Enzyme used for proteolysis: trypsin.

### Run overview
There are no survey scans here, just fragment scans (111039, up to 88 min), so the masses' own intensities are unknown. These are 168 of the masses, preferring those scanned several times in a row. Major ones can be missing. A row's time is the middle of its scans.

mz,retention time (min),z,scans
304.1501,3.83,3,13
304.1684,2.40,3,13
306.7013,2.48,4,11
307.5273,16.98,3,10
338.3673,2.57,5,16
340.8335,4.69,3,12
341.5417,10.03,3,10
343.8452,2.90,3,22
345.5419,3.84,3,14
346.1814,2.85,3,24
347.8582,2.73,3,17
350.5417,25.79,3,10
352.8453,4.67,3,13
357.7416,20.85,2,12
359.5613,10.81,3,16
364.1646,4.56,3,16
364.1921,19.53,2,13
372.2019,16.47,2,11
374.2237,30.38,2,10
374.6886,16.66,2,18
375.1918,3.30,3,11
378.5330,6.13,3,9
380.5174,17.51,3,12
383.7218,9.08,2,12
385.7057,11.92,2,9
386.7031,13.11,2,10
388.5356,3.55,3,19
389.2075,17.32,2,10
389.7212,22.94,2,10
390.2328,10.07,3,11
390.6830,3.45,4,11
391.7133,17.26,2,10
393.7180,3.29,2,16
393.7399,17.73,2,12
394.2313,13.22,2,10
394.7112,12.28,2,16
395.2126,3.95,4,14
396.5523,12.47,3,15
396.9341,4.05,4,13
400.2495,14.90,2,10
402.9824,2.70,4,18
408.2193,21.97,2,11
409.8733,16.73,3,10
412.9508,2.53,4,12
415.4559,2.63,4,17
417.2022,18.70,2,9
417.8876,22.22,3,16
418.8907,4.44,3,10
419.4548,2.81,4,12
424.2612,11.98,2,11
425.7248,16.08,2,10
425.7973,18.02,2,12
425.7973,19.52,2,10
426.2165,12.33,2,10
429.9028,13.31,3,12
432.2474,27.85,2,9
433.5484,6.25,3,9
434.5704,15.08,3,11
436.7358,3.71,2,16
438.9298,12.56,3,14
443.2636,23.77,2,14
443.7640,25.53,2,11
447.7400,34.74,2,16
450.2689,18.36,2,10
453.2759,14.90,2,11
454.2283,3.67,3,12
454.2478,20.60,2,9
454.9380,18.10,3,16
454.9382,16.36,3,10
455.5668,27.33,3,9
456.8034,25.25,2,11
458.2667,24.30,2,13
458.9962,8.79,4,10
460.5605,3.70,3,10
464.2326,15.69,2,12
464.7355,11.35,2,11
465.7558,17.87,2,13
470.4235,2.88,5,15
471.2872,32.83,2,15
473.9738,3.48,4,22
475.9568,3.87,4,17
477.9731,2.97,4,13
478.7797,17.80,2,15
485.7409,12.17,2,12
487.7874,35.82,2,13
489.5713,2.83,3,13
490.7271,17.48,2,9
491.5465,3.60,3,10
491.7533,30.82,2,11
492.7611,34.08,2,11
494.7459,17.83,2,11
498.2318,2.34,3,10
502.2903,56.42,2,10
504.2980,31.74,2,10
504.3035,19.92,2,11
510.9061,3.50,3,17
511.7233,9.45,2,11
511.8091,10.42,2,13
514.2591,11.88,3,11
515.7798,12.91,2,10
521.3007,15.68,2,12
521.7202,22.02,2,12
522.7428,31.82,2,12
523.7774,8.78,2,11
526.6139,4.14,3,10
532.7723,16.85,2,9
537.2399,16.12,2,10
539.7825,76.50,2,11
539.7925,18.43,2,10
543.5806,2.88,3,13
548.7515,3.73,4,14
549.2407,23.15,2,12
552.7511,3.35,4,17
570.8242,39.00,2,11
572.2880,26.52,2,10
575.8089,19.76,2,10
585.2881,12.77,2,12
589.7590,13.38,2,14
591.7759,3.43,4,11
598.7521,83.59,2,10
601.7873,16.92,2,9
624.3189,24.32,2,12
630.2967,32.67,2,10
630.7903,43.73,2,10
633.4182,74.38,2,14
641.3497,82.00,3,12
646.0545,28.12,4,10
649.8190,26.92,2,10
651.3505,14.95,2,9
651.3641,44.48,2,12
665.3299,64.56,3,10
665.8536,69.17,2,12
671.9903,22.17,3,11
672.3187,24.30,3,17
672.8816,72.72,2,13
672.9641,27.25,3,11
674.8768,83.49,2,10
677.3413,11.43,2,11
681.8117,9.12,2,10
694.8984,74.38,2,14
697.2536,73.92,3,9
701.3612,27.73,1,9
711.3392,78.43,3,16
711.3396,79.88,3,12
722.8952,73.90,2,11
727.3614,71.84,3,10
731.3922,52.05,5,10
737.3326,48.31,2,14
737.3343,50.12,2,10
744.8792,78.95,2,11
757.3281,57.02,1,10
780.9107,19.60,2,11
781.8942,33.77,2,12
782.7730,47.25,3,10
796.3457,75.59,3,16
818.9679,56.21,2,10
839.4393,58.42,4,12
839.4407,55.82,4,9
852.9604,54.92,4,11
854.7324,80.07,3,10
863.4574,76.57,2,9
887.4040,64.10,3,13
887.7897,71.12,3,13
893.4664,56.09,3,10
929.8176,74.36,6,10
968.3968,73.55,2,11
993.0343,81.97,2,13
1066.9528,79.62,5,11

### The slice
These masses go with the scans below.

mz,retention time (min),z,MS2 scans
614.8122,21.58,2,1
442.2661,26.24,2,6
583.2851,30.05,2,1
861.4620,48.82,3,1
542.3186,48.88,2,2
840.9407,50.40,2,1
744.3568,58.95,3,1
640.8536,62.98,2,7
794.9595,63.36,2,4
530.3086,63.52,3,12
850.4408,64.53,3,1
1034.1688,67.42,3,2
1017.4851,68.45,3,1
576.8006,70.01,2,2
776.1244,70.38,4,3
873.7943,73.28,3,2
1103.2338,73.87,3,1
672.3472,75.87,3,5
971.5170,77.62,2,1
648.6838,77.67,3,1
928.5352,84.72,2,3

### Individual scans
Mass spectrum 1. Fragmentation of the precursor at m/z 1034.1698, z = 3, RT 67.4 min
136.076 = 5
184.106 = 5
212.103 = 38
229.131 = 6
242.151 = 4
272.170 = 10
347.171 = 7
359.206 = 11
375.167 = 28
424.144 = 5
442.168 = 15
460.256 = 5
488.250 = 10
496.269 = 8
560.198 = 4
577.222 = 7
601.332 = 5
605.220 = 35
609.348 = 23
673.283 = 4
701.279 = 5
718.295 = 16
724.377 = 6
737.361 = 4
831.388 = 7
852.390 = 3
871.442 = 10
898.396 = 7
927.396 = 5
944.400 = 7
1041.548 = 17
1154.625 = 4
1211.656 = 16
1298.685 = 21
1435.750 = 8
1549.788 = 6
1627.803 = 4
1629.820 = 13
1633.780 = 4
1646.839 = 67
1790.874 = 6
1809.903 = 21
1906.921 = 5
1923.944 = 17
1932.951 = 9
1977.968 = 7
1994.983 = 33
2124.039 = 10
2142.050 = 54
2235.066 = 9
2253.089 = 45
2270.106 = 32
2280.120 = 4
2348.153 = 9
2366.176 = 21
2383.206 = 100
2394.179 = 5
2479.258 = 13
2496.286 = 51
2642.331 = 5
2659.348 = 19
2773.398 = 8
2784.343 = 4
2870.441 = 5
Marked peaks:
272.170: y2 +PR
359.206: y3 +S
496.269: y4 +H
609.348: y5 +I
724.377: y6 +D
871.442: y7 +F
1041.548: y9 +GL
1154.625: y10 +L
1211.656: y11 +G
1298.685: y12 +S
1435.750: y13 +H
1549.788: y14 +N
1646.839: y15 +P
1809.903: y16 +Y
1923.944: y17 +N
1994.983: y18 +A
2142.050: y19 +F
2270.106: y20 +Q
2383.206: y21 +L
2496.286: y22 +I
2659.348: y23 +Y
2773.398: y24 +N
2870.441: y25 +P
605.220: b5
718.295: b6 +I
831.388: b7 +L
1629.820: y15-NH3
1906.921: y17-NH3
1977.968: y18-NH3
2124.039: y19-H2O
2253.089: y20-NH3
2366.176: y21-NH3
2479.258: y22-NH3
2642.331: y23-NH3
424.144: b4-H2O
701.279: b6-NH3
577.222: a5
212.103: int(PN)
242.151: int(LQ)
347.171: int(QFA)
375.167: int(PNY)
460.256: int(LQFA)
488.250: int(PNYI)
601.332: int(PNYIL)
136.076: imm Y
Putative IDs:
#1 DDPNYILQFANYPNHSGLGLFDIHSPR, 99%

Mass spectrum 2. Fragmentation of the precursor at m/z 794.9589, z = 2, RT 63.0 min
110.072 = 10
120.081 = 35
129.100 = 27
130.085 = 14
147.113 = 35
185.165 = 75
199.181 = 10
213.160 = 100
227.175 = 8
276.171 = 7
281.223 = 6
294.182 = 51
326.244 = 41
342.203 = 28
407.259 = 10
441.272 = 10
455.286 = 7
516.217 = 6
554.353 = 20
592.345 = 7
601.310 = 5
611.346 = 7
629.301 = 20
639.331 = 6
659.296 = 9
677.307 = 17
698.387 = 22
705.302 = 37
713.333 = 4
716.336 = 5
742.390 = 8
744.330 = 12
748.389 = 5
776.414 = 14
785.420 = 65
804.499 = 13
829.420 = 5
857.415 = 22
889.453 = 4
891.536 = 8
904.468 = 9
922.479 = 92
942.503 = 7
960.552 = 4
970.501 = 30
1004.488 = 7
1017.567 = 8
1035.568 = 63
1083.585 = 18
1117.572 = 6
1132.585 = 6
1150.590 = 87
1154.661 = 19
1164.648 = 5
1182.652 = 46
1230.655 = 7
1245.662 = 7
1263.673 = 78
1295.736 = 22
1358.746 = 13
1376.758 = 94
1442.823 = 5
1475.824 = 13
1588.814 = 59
Marked peaks:
147.113: y1 +K
294.182: y2 +F
698.387: y6
785.420: y7 +S
922.479: y8 +H
1150.590: y10 +DL
1263.673: y11 +L
1376.758: y12 +L
1475.824: y13 +V
213.160: b2 +LV
326.244: b3 +L
554.353: b5 +LD
804.499: b7 +LH
891.536: b8 +S
1182.652: b11 +SGF
1295.736: b12 +I
130.085: y1-NH3
276.171: y2-H2O
904.468: y8-H2O
1132.585: y10-H2O
1245.662: y11-H2O
1358.746: y12-H2O
960.552: b9-H2O
1017.567: b10-H2O
1164.648: b11-H2O
185.165: a2
1154.661: a11
199.181: int(LL-CO)
227.175: int(LL)
342.203: int(LLD)
441.272: int(VLLD)
455.286: int(LLDL)
110.072: imm H
120.081: imm F
Putative IDs:
#1 LVLLDLHSSGFIFK, 99%

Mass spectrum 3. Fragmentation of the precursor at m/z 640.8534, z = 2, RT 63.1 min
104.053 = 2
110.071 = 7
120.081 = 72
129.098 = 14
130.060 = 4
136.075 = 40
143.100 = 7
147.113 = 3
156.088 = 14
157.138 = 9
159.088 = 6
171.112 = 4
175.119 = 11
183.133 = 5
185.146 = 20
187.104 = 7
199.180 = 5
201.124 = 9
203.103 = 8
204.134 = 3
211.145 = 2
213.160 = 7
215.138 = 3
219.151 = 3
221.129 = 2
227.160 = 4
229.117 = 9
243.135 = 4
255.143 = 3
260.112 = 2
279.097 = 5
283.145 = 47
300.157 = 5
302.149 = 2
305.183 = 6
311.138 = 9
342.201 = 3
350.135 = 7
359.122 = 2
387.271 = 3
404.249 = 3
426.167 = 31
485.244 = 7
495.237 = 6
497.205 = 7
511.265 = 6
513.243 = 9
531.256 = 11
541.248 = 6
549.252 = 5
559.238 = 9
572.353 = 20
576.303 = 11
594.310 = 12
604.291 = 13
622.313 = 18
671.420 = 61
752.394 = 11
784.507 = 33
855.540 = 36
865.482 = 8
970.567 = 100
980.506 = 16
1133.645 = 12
Marked peaks:
175.119: y1 +R
387.271: y3 +LV
572.353: y5 +NA
671.420: y6 +V
784.507: y7 +I
855.540: y8 +A
970.567: y9 +D
1133.645: y10 +Y
311.138: b2 +FY
426.167: b3 +D
497.205: b4 +A
283.145: a2
213.160: int(IV)
279.097: int(YD)
300.157: int(DAI)
350.135: int(YDA)
120.081: imm F
136.075: imm Y
Putative IDs:
#1 FYDAIVNALVR, 99%

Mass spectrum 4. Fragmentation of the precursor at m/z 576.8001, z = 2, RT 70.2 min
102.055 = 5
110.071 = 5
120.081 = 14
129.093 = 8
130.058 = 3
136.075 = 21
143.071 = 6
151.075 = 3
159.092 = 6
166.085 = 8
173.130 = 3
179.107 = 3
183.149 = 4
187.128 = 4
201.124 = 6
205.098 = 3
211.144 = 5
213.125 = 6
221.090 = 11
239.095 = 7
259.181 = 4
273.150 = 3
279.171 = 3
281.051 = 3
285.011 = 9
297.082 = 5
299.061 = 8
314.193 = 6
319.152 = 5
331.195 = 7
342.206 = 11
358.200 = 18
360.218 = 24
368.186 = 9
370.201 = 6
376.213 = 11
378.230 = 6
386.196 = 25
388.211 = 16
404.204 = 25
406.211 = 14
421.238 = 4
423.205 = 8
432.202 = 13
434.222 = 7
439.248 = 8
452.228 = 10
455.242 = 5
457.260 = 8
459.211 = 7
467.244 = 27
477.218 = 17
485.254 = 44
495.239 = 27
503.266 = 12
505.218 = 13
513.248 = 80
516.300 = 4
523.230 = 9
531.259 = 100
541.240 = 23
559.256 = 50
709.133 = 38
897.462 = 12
Marked peaks: no ion series assigned
Putative IDs: unassigned

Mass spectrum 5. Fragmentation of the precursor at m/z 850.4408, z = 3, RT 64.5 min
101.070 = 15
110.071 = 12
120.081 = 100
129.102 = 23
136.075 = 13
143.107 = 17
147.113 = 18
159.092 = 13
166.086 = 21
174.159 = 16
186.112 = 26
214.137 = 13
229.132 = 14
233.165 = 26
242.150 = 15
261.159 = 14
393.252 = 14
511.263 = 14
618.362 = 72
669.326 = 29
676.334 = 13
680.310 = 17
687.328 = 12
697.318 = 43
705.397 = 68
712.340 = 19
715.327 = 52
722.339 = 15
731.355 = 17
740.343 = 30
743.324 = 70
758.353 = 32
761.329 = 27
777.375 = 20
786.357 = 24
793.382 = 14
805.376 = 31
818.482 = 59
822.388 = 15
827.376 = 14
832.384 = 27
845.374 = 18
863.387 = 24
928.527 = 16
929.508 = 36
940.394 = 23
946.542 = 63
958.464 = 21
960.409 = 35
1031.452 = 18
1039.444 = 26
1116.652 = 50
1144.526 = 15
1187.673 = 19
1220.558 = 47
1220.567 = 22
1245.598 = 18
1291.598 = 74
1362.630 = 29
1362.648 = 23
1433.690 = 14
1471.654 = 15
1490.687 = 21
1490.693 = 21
Marked peaks:
147.113: y1 +K
393.252: y3 +FV
618.362: y5 +PQ
705.397: y6 +S
818.482: y7 +L
946.542: y8 +Q
1116.652: y10 +GI
1187.673: y11 +A
261.159: b2 +FL
758.353: b7
845.374: b8 +S
958.464: b9 +I
1220.558: b11 +FD
1291.598: b12 +A
1362.630: b13 +A
1433.690: b14 +A
1490.693: b15 +G
129.102: y1-H2O
928.527: y8-H2O
929.508: y8-NH3
740.343: b7-H2O
827.376: b8-H2O
793.382: b16-H2O 2+
233.165: a2
242.150: int(IQ)
101.070: imm Q
110.071: imm H
120.081: imm F
Putative IDs:
#1 FLGDTHSSIFDAAAGIQLSPQFVK, 99%

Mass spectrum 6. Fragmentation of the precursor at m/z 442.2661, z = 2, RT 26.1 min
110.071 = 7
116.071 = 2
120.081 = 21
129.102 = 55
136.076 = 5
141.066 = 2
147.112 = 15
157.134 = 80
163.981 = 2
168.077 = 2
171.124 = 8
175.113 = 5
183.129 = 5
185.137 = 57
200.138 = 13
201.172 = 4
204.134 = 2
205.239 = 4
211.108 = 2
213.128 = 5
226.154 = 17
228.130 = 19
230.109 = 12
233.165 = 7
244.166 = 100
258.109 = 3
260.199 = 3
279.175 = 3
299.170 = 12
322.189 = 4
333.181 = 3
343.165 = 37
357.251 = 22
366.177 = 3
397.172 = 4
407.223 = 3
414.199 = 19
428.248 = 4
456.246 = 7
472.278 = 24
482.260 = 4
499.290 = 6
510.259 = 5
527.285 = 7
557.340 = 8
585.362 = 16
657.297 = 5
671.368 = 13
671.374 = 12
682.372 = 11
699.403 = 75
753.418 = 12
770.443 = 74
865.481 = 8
Marked peaks:
147.112: y1 +K
244.166: y2 +P
357.251: y3 +L
472.278: y4 +D
585.362: y5 +I
699.403: y6 +N
770.443: y7 +A
299.170: b3 +LAN
527.285: b5 +ID
129.102: y1-H2O
226.154: y2-H2O
228.130: y4-NH3 2+
682.372: y6-NH3
753.418: y7-NH3
510.259: b5-NH3
157.134: a2
499.290: a5
343.165: int(NID)
414.199: int(ANID)
456.246: int(NIDL)
Putative IDs:
#1 LANIDLPK, 99%

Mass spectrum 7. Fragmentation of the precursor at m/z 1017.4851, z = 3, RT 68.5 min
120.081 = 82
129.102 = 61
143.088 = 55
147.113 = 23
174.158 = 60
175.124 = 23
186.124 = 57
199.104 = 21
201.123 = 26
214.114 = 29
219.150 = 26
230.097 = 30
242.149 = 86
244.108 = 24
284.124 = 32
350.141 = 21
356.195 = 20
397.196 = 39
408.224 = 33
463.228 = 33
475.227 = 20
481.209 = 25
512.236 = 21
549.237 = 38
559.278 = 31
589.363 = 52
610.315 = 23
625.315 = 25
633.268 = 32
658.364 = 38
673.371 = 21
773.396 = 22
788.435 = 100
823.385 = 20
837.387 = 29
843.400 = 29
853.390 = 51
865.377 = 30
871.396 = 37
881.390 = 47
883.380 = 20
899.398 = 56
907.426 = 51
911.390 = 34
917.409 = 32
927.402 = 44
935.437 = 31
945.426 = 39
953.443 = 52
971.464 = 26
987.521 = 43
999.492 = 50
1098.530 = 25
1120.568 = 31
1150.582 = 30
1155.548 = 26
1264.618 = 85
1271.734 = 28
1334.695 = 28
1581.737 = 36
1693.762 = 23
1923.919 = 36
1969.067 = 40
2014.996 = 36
Marked peaks:
147.113: y1 +K
408.224: y4 +GFG
658.364: y6 +HL
773.396: y7 +D
987.521: y9 +LT
1150.582: y10 +Y
1923.919: y17
1155.548: y21 2+
242.149: b3 +AAV
1581.737: b15
129.102: y1-H2O
186.124: y2-H2O
953.443: y17-H2O 2+
120.081: imm F
Putative IDs:
#1 AAVFSDFDGTITLQDSNDYLTDHLGFGK isolated at M+3, 90%

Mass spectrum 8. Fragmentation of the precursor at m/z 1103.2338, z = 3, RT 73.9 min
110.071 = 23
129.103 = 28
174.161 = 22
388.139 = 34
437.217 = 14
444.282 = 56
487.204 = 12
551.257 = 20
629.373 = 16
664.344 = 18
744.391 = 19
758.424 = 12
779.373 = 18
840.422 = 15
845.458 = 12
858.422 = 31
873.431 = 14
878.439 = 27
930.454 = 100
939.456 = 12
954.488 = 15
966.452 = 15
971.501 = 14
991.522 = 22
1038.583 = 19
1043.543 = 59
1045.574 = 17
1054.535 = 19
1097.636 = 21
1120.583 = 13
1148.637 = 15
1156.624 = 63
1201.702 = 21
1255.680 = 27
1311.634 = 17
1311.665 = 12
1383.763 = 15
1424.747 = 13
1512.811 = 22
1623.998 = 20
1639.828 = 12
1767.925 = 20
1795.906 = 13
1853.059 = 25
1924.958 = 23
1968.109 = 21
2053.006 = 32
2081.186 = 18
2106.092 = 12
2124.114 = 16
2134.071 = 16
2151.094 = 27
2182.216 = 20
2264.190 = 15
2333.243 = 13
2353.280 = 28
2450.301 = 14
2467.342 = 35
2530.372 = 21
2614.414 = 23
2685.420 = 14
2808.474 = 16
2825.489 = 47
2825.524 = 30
Marked peaks:
444.282: y4
629.373: y6 +GQ
744.391: y7 +D
873.431: y8 +E
437.217: y8 2+
930.454: y9 +G
1043.543: y10 +L
1156.624: y11 +I
1255.680: y12 +V
1383.763: y13 +Q
1512.811: y14 +E
2450.301: y23
388.139: b3 +[+42.0106]-SEE
487.204: b4 +V
858.422: b7 +KKD
1054.535: b9 +PV
1311.634: b11 +EQ
1424.747: b12 +I
1639.828: b14 +SQ
1795.906: b16 +GV
1924.958: b17 +E
2053.006: b18 +Q
129.103: y1-H2O
840.422: b7-H2O
2134.071: b19-H2O
1767.925: a16
Putative IDs:
#1 [+42.0106]-SEEVKKDPVEQISQGVEQVILGEDGQPLSK, 99%

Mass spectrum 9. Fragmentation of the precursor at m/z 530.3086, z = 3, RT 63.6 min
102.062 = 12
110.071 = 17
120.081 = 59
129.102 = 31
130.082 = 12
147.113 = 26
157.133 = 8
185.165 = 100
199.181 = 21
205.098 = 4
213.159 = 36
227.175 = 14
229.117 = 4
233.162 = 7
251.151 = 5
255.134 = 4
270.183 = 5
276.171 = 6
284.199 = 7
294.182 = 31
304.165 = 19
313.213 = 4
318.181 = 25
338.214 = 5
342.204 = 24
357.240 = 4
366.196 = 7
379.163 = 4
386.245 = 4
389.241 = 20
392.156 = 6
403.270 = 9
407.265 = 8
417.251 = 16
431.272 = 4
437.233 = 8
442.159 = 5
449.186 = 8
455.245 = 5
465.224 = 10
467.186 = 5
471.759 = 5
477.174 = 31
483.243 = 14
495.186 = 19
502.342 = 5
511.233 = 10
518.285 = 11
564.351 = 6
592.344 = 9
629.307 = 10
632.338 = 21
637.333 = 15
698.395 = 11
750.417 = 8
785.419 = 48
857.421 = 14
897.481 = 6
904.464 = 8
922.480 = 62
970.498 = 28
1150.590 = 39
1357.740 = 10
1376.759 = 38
The same neutral mass as scan 2, at another charge. The peaks in common include that scan's b2, y1, y2, y6, y7, y8, y10 and y12.
Marked peaks:
147.113: y1 +K
294.182: y2 +F
407.265: y3 +I
698.395: y6 +SGF
785.419: y7 +S
922.480: y8 +H
518.285: y9 2+ +L
1150.590: y10 +D
632.338: y11 2+ +L
1376.759: y12 +L
213.159: b2 +LV
129.102: y1-H2O
276.171: y2-H2O
904.464: y8-H2O
185.165: a2
199.181: int(LL-CO)
205.098: int(GF)
227.175: int(LL)
229.117: int(LD)
251.151: int(LH)
318.181: int(GFI)
342.204: int(LLD)
379.163: int(SSGF)
110.071: imm H
120.081: imm F
Putative IDs:
#1 LVLLDLHSSGFIFK, 99%

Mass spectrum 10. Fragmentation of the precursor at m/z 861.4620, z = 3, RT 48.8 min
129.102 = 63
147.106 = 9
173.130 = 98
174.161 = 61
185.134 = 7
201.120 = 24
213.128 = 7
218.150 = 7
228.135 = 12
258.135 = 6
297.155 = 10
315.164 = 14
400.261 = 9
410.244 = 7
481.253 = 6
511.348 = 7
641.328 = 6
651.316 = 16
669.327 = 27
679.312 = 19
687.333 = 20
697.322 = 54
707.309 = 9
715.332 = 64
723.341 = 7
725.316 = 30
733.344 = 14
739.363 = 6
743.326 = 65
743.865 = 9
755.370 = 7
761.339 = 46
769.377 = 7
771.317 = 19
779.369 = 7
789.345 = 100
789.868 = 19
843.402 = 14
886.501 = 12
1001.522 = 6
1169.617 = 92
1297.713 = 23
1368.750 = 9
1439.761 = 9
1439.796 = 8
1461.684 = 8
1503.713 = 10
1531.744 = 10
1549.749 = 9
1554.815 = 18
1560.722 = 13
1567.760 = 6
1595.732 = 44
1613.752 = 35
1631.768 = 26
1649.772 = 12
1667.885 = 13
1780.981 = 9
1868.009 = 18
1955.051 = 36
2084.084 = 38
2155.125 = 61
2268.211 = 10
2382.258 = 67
Marked peaks:
218.150: y2 +AK
886.501: y9
1001.522: y10 +D
1169.617: y12 +PA
1297.713: y13 +K
1368.750: y14 +A
1439.796: y15 +A
1554.815: y16 +D
1667.885: y17 +I
1780.981: y18 +L
1868.009: y19 +S
1955.051: y20 +S
2084.084: y21 +E
2155.125: y22 +A
2268.211: y23 +L
2382.258: y25 +GG
315.164: b4
129.102: y1-H2O
297.155: b4-H2O
410.244: b5-H2O
173.130: a2
228.135: int(IGG)
Putative IDs:
#1 SIGGLAESSLIDAAKPADAENAGLIAK, 99%

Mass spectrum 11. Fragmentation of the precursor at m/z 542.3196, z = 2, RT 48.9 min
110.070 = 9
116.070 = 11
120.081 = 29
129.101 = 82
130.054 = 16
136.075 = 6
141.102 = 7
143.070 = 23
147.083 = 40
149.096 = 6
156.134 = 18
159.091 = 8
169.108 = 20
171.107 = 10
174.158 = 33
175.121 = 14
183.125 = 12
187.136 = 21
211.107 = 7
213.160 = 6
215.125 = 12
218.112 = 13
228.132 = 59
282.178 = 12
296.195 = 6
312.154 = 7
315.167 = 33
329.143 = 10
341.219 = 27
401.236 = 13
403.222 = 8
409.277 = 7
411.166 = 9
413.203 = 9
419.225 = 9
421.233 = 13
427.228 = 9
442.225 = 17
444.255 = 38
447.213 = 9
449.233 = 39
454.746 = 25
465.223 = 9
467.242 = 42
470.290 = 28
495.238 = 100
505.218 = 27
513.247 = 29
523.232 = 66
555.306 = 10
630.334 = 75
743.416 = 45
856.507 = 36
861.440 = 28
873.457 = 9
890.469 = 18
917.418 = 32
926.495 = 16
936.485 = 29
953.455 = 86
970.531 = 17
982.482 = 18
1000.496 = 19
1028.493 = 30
Marked peaks:
175.121: y1 +R
444.255: y4 +PAT
630.334: y5 +W
743.416: y6 +I
856.507: y7 +L
970.531: y8 +N
228.132: b2 +IN
341.219: b3 +L
427.228: y4-NH3
211.107: b2-NH3
159.091: imm W
Putative IDs:
#1 INLIWPATR, 99%

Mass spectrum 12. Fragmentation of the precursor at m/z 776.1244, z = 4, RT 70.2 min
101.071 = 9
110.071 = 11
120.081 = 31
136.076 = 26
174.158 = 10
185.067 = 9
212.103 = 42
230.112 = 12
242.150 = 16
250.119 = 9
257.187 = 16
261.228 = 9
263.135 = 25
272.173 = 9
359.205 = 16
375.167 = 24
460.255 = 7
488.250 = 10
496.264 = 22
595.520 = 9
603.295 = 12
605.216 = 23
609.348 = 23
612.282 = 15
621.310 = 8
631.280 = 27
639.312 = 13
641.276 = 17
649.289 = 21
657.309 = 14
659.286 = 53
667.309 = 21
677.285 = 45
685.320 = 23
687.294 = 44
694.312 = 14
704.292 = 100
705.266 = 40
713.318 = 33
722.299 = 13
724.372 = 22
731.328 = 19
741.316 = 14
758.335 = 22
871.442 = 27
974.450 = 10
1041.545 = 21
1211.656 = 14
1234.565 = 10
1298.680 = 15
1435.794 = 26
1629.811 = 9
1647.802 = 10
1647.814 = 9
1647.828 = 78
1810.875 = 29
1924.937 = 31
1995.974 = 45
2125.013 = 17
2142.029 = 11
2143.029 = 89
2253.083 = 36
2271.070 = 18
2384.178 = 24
Against scan 1, this peptide measures about 0.98 Da heavier. Shared peaks include scan 1's y3, y4, y5, y6, y7, y9, y11 and y12. Shifted by that mass: scan 1's y15 to 1647.828, y16 to 1810.875, y17 to 1924.937, y18 to 1995.974, y19 to 2143.029.
Marked peaks:
272.173: y2 +PR
359.205: y3 +S
496.264: y4 +H
609.348: y5 +I
724.372: y6 +D
871.442: y7 +F
1041.545: y9 +GL
1211.656: y11 +GL
1298.680: y12 +S
1647.828: y15 +PN[+0.9840]H
1810.875: y16 +Y
1924.937: y17 +N
1995.974: y18 +A
2143.029: y19 +F
2271.070: y20 +Q
2384.178: y21 +L
605.216: b5
1629.811: y15-H2O
2125.013: y19-H2O
2253.083: y20-H2O
212.103: int(PN)
242.150: int(LQ)
375.167: int(PNY)
460.255: int(LQFA)
488.250: int(PNYI)
101.071: imm Q
110.071: imm H
120.081: imm F
136.076: imm Y
Putative IDs:
#1 DDPNYILQFANYPN[+0.9840]HSGLGLFDIHSPR, 75%
#2 DDPNYILQFAN[+0.9840]YPNHSGLGLFDIHSPR, 15%
The peaks do not settle the modification site.

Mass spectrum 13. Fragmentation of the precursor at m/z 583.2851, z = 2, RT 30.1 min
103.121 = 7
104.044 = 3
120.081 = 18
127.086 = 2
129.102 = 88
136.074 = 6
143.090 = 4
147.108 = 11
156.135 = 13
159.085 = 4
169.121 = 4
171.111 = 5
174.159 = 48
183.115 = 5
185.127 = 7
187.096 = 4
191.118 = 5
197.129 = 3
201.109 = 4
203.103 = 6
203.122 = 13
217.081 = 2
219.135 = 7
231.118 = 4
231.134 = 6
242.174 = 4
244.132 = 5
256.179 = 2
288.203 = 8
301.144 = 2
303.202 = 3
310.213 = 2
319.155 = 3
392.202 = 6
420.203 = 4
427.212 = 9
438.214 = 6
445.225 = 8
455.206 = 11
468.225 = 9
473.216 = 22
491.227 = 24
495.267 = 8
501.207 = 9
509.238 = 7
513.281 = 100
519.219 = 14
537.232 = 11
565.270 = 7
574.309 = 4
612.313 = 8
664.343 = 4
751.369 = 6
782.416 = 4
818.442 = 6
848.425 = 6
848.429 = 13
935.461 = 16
Marked peaks:
288.203: y2 +IR
664.343: y5 +FND
751.369: y6 +S
848.425: y7 +P
935.461: y8 +S
468.225: y8 2+
231.118: b2 +MV
203.122: a2
120.081: imm F
Putative IDs:
#1 MVSPSFNDIR, 90%

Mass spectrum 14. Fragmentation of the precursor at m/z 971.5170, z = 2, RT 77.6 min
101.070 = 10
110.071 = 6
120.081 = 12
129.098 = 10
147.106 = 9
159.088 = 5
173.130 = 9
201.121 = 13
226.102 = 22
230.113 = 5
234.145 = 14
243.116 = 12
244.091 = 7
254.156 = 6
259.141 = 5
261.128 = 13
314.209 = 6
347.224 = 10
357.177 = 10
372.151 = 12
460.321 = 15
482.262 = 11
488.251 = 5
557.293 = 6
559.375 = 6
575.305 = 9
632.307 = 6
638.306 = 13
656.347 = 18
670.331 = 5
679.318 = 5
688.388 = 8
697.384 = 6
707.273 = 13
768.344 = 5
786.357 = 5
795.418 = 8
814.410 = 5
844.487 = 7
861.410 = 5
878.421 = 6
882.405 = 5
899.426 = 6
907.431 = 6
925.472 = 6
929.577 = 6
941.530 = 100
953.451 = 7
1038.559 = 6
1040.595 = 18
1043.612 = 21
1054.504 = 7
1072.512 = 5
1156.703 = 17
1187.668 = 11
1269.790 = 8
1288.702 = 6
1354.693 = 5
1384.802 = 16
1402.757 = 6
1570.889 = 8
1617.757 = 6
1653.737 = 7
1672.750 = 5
Marked peaks:
234.145: y2 +SK
347.224: y3 +L
460.321: y4 +L
559.375: y5 +V
929.577: y8 +EQL
1043.612: y9 +N
1156.703: y10 +L
1269.790: y11 +L
1384.802: y12 +D
1570.889: y13 +W
244.091: b2 +EN
372.151: b3 +Q
786.357: b6 +WDL
899.426: b7 +L
768.344: b6-H2O
882.405: b7-NH3
314.209: int(LLS)
357.177: int(LNE)
101.070: imm Q
Putative IDs:
#1 ENQWDLLNEQLVLLSK, 99%

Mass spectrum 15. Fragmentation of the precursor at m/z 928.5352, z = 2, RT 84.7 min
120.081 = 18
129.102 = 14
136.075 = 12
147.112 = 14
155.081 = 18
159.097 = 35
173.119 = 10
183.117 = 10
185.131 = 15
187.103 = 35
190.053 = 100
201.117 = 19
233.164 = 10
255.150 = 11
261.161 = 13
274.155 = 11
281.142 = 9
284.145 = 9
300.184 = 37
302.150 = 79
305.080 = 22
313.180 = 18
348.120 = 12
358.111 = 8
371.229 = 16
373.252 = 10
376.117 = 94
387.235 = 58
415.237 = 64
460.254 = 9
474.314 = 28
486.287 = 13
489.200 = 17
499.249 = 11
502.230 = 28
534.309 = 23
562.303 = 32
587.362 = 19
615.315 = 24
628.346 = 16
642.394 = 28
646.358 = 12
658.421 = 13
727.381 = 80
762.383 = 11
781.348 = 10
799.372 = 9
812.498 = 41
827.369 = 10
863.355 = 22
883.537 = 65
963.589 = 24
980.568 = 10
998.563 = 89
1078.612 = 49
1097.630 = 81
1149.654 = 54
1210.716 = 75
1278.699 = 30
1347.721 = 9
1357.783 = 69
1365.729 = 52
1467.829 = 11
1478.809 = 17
Marked peaks:
486.287: y5
642.394: y6 +R
812.498: y8 +GI
883.537: y9 +A
998.563: y10 +D
1097.630: y11 +V
1210.716: y12 +L
1357.783: y13 +F
371.229: b4
646.358: b6 +QF
1467.829: b14
628.346: b6-H2O
460.254: int(LAQF)
120.081: imm F
Putative IDs:
#1 SVLAQFLVDAGIRPVSIA, 99%

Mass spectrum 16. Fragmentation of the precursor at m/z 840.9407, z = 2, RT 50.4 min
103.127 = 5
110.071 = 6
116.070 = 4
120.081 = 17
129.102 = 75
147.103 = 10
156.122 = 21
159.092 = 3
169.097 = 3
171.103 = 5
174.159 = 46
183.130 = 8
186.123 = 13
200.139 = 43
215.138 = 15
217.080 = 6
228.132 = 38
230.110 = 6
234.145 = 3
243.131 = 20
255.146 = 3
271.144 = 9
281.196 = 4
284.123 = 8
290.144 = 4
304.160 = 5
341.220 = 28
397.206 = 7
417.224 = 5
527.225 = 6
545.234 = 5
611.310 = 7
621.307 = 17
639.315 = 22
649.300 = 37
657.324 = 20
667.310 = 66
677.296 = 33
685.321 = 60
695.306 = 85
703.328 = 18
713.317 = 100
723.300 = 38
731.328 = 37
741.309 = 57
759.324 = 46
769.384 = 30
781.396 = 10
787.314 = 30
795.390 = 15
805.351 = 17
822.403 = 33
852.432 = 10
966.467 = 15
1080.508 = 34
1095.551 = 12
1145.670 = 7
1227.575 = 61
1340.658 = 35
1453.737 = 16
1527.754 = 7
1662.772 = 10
Marked peaks:
304.160: y2 +ER
852.432: y7
966.467: y8 +N
1080.508: y9 +N
1227.575: y10 +F
1340.658: y11 +L
1453.737: y12 +L
228.132: b2 +NI
341.220: b3 +L
200.139: a2
120.081: imm F
Putative IDs:
#1 NILLFNNNGYTIER, 99%

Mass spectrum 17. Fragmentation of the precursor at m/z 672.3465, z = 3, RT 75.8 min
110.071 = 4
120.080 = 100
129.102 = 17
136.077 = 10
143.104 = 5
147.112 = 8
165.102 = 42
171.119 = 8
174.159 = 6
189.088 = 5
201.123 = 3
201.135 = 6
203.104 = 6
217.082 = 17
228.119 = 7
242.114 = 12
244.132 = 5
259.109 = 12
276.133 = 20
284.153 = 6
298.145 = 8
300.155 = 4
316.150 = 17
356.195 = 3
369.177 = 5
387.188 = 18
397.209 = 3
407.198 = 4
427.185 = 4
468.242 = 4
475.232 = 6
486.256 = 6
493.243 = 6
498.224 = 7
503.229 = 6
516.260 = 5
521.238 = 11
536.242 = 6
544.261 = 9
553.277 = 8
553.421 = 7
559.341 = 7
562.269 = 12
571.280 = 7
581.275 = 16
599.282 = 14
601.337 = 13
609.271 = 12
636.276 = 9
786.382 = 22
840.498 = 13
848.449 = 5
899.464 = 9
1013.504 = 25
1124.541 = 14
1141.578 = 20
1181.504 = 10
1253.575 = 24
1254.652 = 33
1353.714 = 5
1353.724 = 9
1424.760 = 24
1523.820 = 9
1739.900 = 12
Marked peaks:
147.112: y1 +K
407.198: y3 +ME
536.242: y4 +E
786.382: y6 +IH
899.464: y7 +I
1013.504: y8 +N
1141.578: y9 +Q
571.280: y9 2+
1254.652: y10 +L
1353.724: y11 +V
1424.760: y12 +A
1523.820: y13 +V
276.133: b2 +FQ
1739.900: b15
129.102: y1-H2O
1124.541: y9-NH3
259.109: b2-NH3
189.088: int(SE-CO)
217.082: int(SE)
300.155: int(EVA)
316.150: int(SEV)
356.195: int(LQN)
387.188: int(SEVA)
110.071: imm H
120.080: imm F
Putative IDs:
#1 FQSEVAVLQNIIHEMEK, 99%

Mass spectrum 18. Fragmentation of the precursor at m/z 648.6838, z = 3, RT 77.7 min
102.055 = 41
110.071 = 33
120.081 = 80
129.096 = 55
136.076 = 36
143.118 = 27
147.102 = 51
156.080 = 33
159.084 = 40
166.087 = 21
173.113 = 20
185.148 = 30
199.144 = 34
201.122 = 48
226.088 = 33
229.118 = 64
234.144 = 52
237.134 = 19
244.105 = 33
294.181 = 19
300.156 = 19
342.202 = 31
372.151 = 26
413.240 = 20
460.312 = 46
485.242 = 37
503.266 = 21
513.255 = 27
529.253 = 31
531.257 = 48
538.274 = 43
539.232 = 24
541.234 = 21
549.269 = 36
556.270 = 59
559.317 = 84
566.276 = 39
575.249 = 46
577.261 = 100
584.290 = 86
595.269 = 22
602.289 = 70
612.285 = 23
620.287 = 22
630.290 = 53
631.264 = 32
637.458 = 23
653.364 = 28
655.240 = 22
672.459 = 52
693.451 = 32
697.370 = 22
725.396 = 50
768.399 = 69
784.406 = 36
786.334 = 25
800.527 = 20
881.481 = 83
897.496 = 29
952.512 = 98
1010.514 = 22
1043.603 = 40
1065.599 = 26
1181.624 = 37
Marked peaks:
234.144: y2 +SK
460.312: y4 +LL
672.459: y6 +LV
800.527: y7 +Q
1043.603: y9 +NE
372.151: b3 +ENQ
786.334: b6 +WDL
655.240: b5-H2O
102.055: a1
Putative IDs:
#1 ENQWDLLNEQLVLLSK isolated at M+2, 90%

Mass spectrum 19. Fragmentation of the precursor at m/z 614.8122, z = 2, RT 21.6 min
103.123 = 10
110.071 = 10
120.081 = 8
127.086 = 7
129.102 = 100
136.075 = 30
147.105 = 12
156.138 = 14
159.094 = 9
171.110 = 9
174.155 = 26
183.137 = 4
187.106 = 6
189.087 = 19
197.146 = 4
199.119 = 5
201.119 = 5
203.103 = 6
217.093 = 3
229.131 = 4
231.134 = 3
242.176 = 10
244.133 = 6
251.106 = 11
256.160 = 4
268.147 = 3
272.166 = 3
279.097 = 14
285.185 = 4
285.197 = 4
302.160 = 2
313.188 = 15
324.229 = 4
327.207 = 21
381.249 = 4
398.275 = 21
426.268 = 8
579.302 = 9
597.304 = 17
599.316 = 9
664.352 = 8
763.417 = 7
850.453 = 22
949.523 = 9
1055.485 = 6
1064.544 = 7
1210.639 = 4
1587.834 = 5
Marked peaks:
664.352: y6
763.417: y7 +V
850.453: y8 +S
949.523: y9 +V
1064.544: y10 +D
279.097: b2 +YD
129.102: y1-H2O
251.106: a2
136.075: imm Y
Putative IDs:
#1 YDVSVESTLSK isolated at M+1, 99%

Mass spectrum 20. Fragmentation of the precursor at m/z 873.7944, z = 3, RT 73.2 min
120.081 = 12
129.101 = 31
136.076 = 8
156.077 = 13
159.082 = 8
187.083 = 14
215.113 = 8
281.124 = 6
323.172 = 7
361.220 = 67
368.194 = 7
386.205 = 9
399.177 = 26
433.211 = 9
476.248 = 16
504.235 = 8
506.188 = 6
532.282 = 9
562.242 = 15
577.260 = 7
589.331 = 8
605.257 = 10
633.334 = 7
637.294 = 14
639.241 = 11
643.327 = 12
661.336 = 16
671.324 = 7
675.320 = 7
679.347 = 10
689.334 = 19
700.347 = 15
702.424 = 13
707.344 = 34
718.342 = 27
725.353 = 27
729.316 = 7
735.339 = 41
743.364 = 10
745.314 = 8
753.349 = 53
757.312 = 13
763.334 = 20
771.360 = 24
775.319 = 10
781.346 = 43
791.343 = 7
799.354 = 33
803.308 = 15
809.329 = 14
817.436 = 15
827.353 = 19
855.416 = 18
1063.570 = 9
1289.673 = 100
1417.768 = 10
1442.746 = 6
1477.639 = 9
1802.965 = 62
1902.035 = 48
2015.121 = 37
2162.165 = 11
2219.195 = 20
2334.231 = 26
Marked peaks:
361.220: y3 +SRV
476.248: y4 +N[+0.9840]
589.331: y5 +I
817.436: y7 +DI
1063.570: y9 +FV
1289.673: y11 +PE
1417.768: y12 +K
1902.035: y18
2015.121: y19 +L
2162.165: y20 +F
2219.195: y21 +G
2334.231: y22 +D
605.257: b6
718.342: b7 +L
577.260: a6
433.211: int(DGFL)
120.081: imm F
Putative IDs:
#1 ADVDGFLVGGASLKPEFVDIIN[+0.9840]SRV, 99%

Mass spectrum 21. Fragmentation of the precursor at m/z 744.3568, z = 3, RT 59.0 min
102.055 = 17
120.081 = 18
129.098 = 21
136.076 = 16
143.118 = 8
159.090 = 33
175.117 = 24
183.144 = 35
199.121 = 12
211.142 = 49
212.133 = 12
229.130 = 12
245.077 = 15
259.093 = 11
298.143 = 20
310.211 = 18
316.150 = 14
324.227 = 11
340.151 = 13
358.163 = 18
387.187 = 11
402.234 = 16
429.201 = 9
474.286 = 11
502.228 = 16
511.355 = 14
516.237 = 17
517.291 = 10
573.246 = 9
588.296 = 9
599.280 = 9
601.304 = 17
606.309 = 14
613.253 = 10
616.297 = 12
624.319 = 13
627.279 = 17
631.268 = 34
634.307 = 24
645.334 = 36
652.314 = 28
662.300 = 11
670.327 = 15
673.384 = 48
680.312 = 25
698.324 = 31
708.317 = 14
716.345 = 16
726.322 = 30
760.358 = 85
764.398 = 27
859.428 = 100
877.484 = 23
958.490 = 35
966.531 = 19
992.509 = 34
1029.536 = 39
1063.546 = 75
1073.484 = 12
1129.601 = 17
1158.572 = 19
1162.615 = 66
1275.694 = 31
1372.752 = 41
Marked peaks:
175.117: y1 +R
645.334: y5
760.358: y6 +D
859.428: y7 +V
958.490: y8 +V
1029.536: y9 +A
1158.572: y10 +E
316.150: b3 +DSL
502.228: b4 +W
1073.484: b9
298.143: b3-H2O
613.253: b5-NH3
102.055: imm E
159.090: imm W
Putative IDs:
#1 DSLWQSENLEAVVDQDVQR, 99%

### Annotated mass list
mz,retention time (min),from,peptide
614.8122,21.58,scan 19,YDVSVESTLSK isolated at M+1
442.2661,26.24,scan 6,LANIDLPK
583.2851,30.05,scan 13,MVSPSFNDIR
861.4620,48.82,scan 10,SIGGLAESSLIDAAKPADAENAGLIAK
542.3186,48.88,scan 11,INLIWPATR
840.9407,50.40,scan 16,NILLFNNNGYTIER
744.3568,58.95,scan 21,DSLWQSENLEAVVDQDVQR
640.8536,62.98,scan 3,FYDAIVNALVR
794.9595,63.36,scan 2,LVLLDLHSSGFIFK
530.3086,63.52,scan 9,LVLLDLHSSGFIFK
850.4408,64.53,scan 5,FLGDTHSSIFDAAAGIQLSPQFVK
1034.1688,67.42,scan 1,DDPNYILQFANYPNHSGLGLFDIHSPR
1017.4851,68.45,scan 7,AAVFSDFDGTITLQDSNDYLTDHLGFGK isolated at M+3
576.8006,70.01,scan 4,unassigned
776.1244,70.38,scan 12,DDPNYILQFANYPN[+0.9840]HSGLGLFDIHSPR (site uncertain)
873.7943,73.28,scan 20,ADVDGFLVGGASLKPEFVDIIN[+0.9840]SRV
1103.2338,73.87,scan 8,[+42.0106]-SEEVKKDPVEQISQGVEQVILGEDGQPLSK
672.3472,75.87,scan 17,FQSEVAVLQNIIHEMEK
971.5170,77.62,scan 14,ENQWDLLNEQLVLLSK
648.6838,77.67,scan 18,ENQWDLLNEQLVLLSK isolated at M+2
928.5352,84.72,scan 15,SVLAQFLVDAGIRPVSIA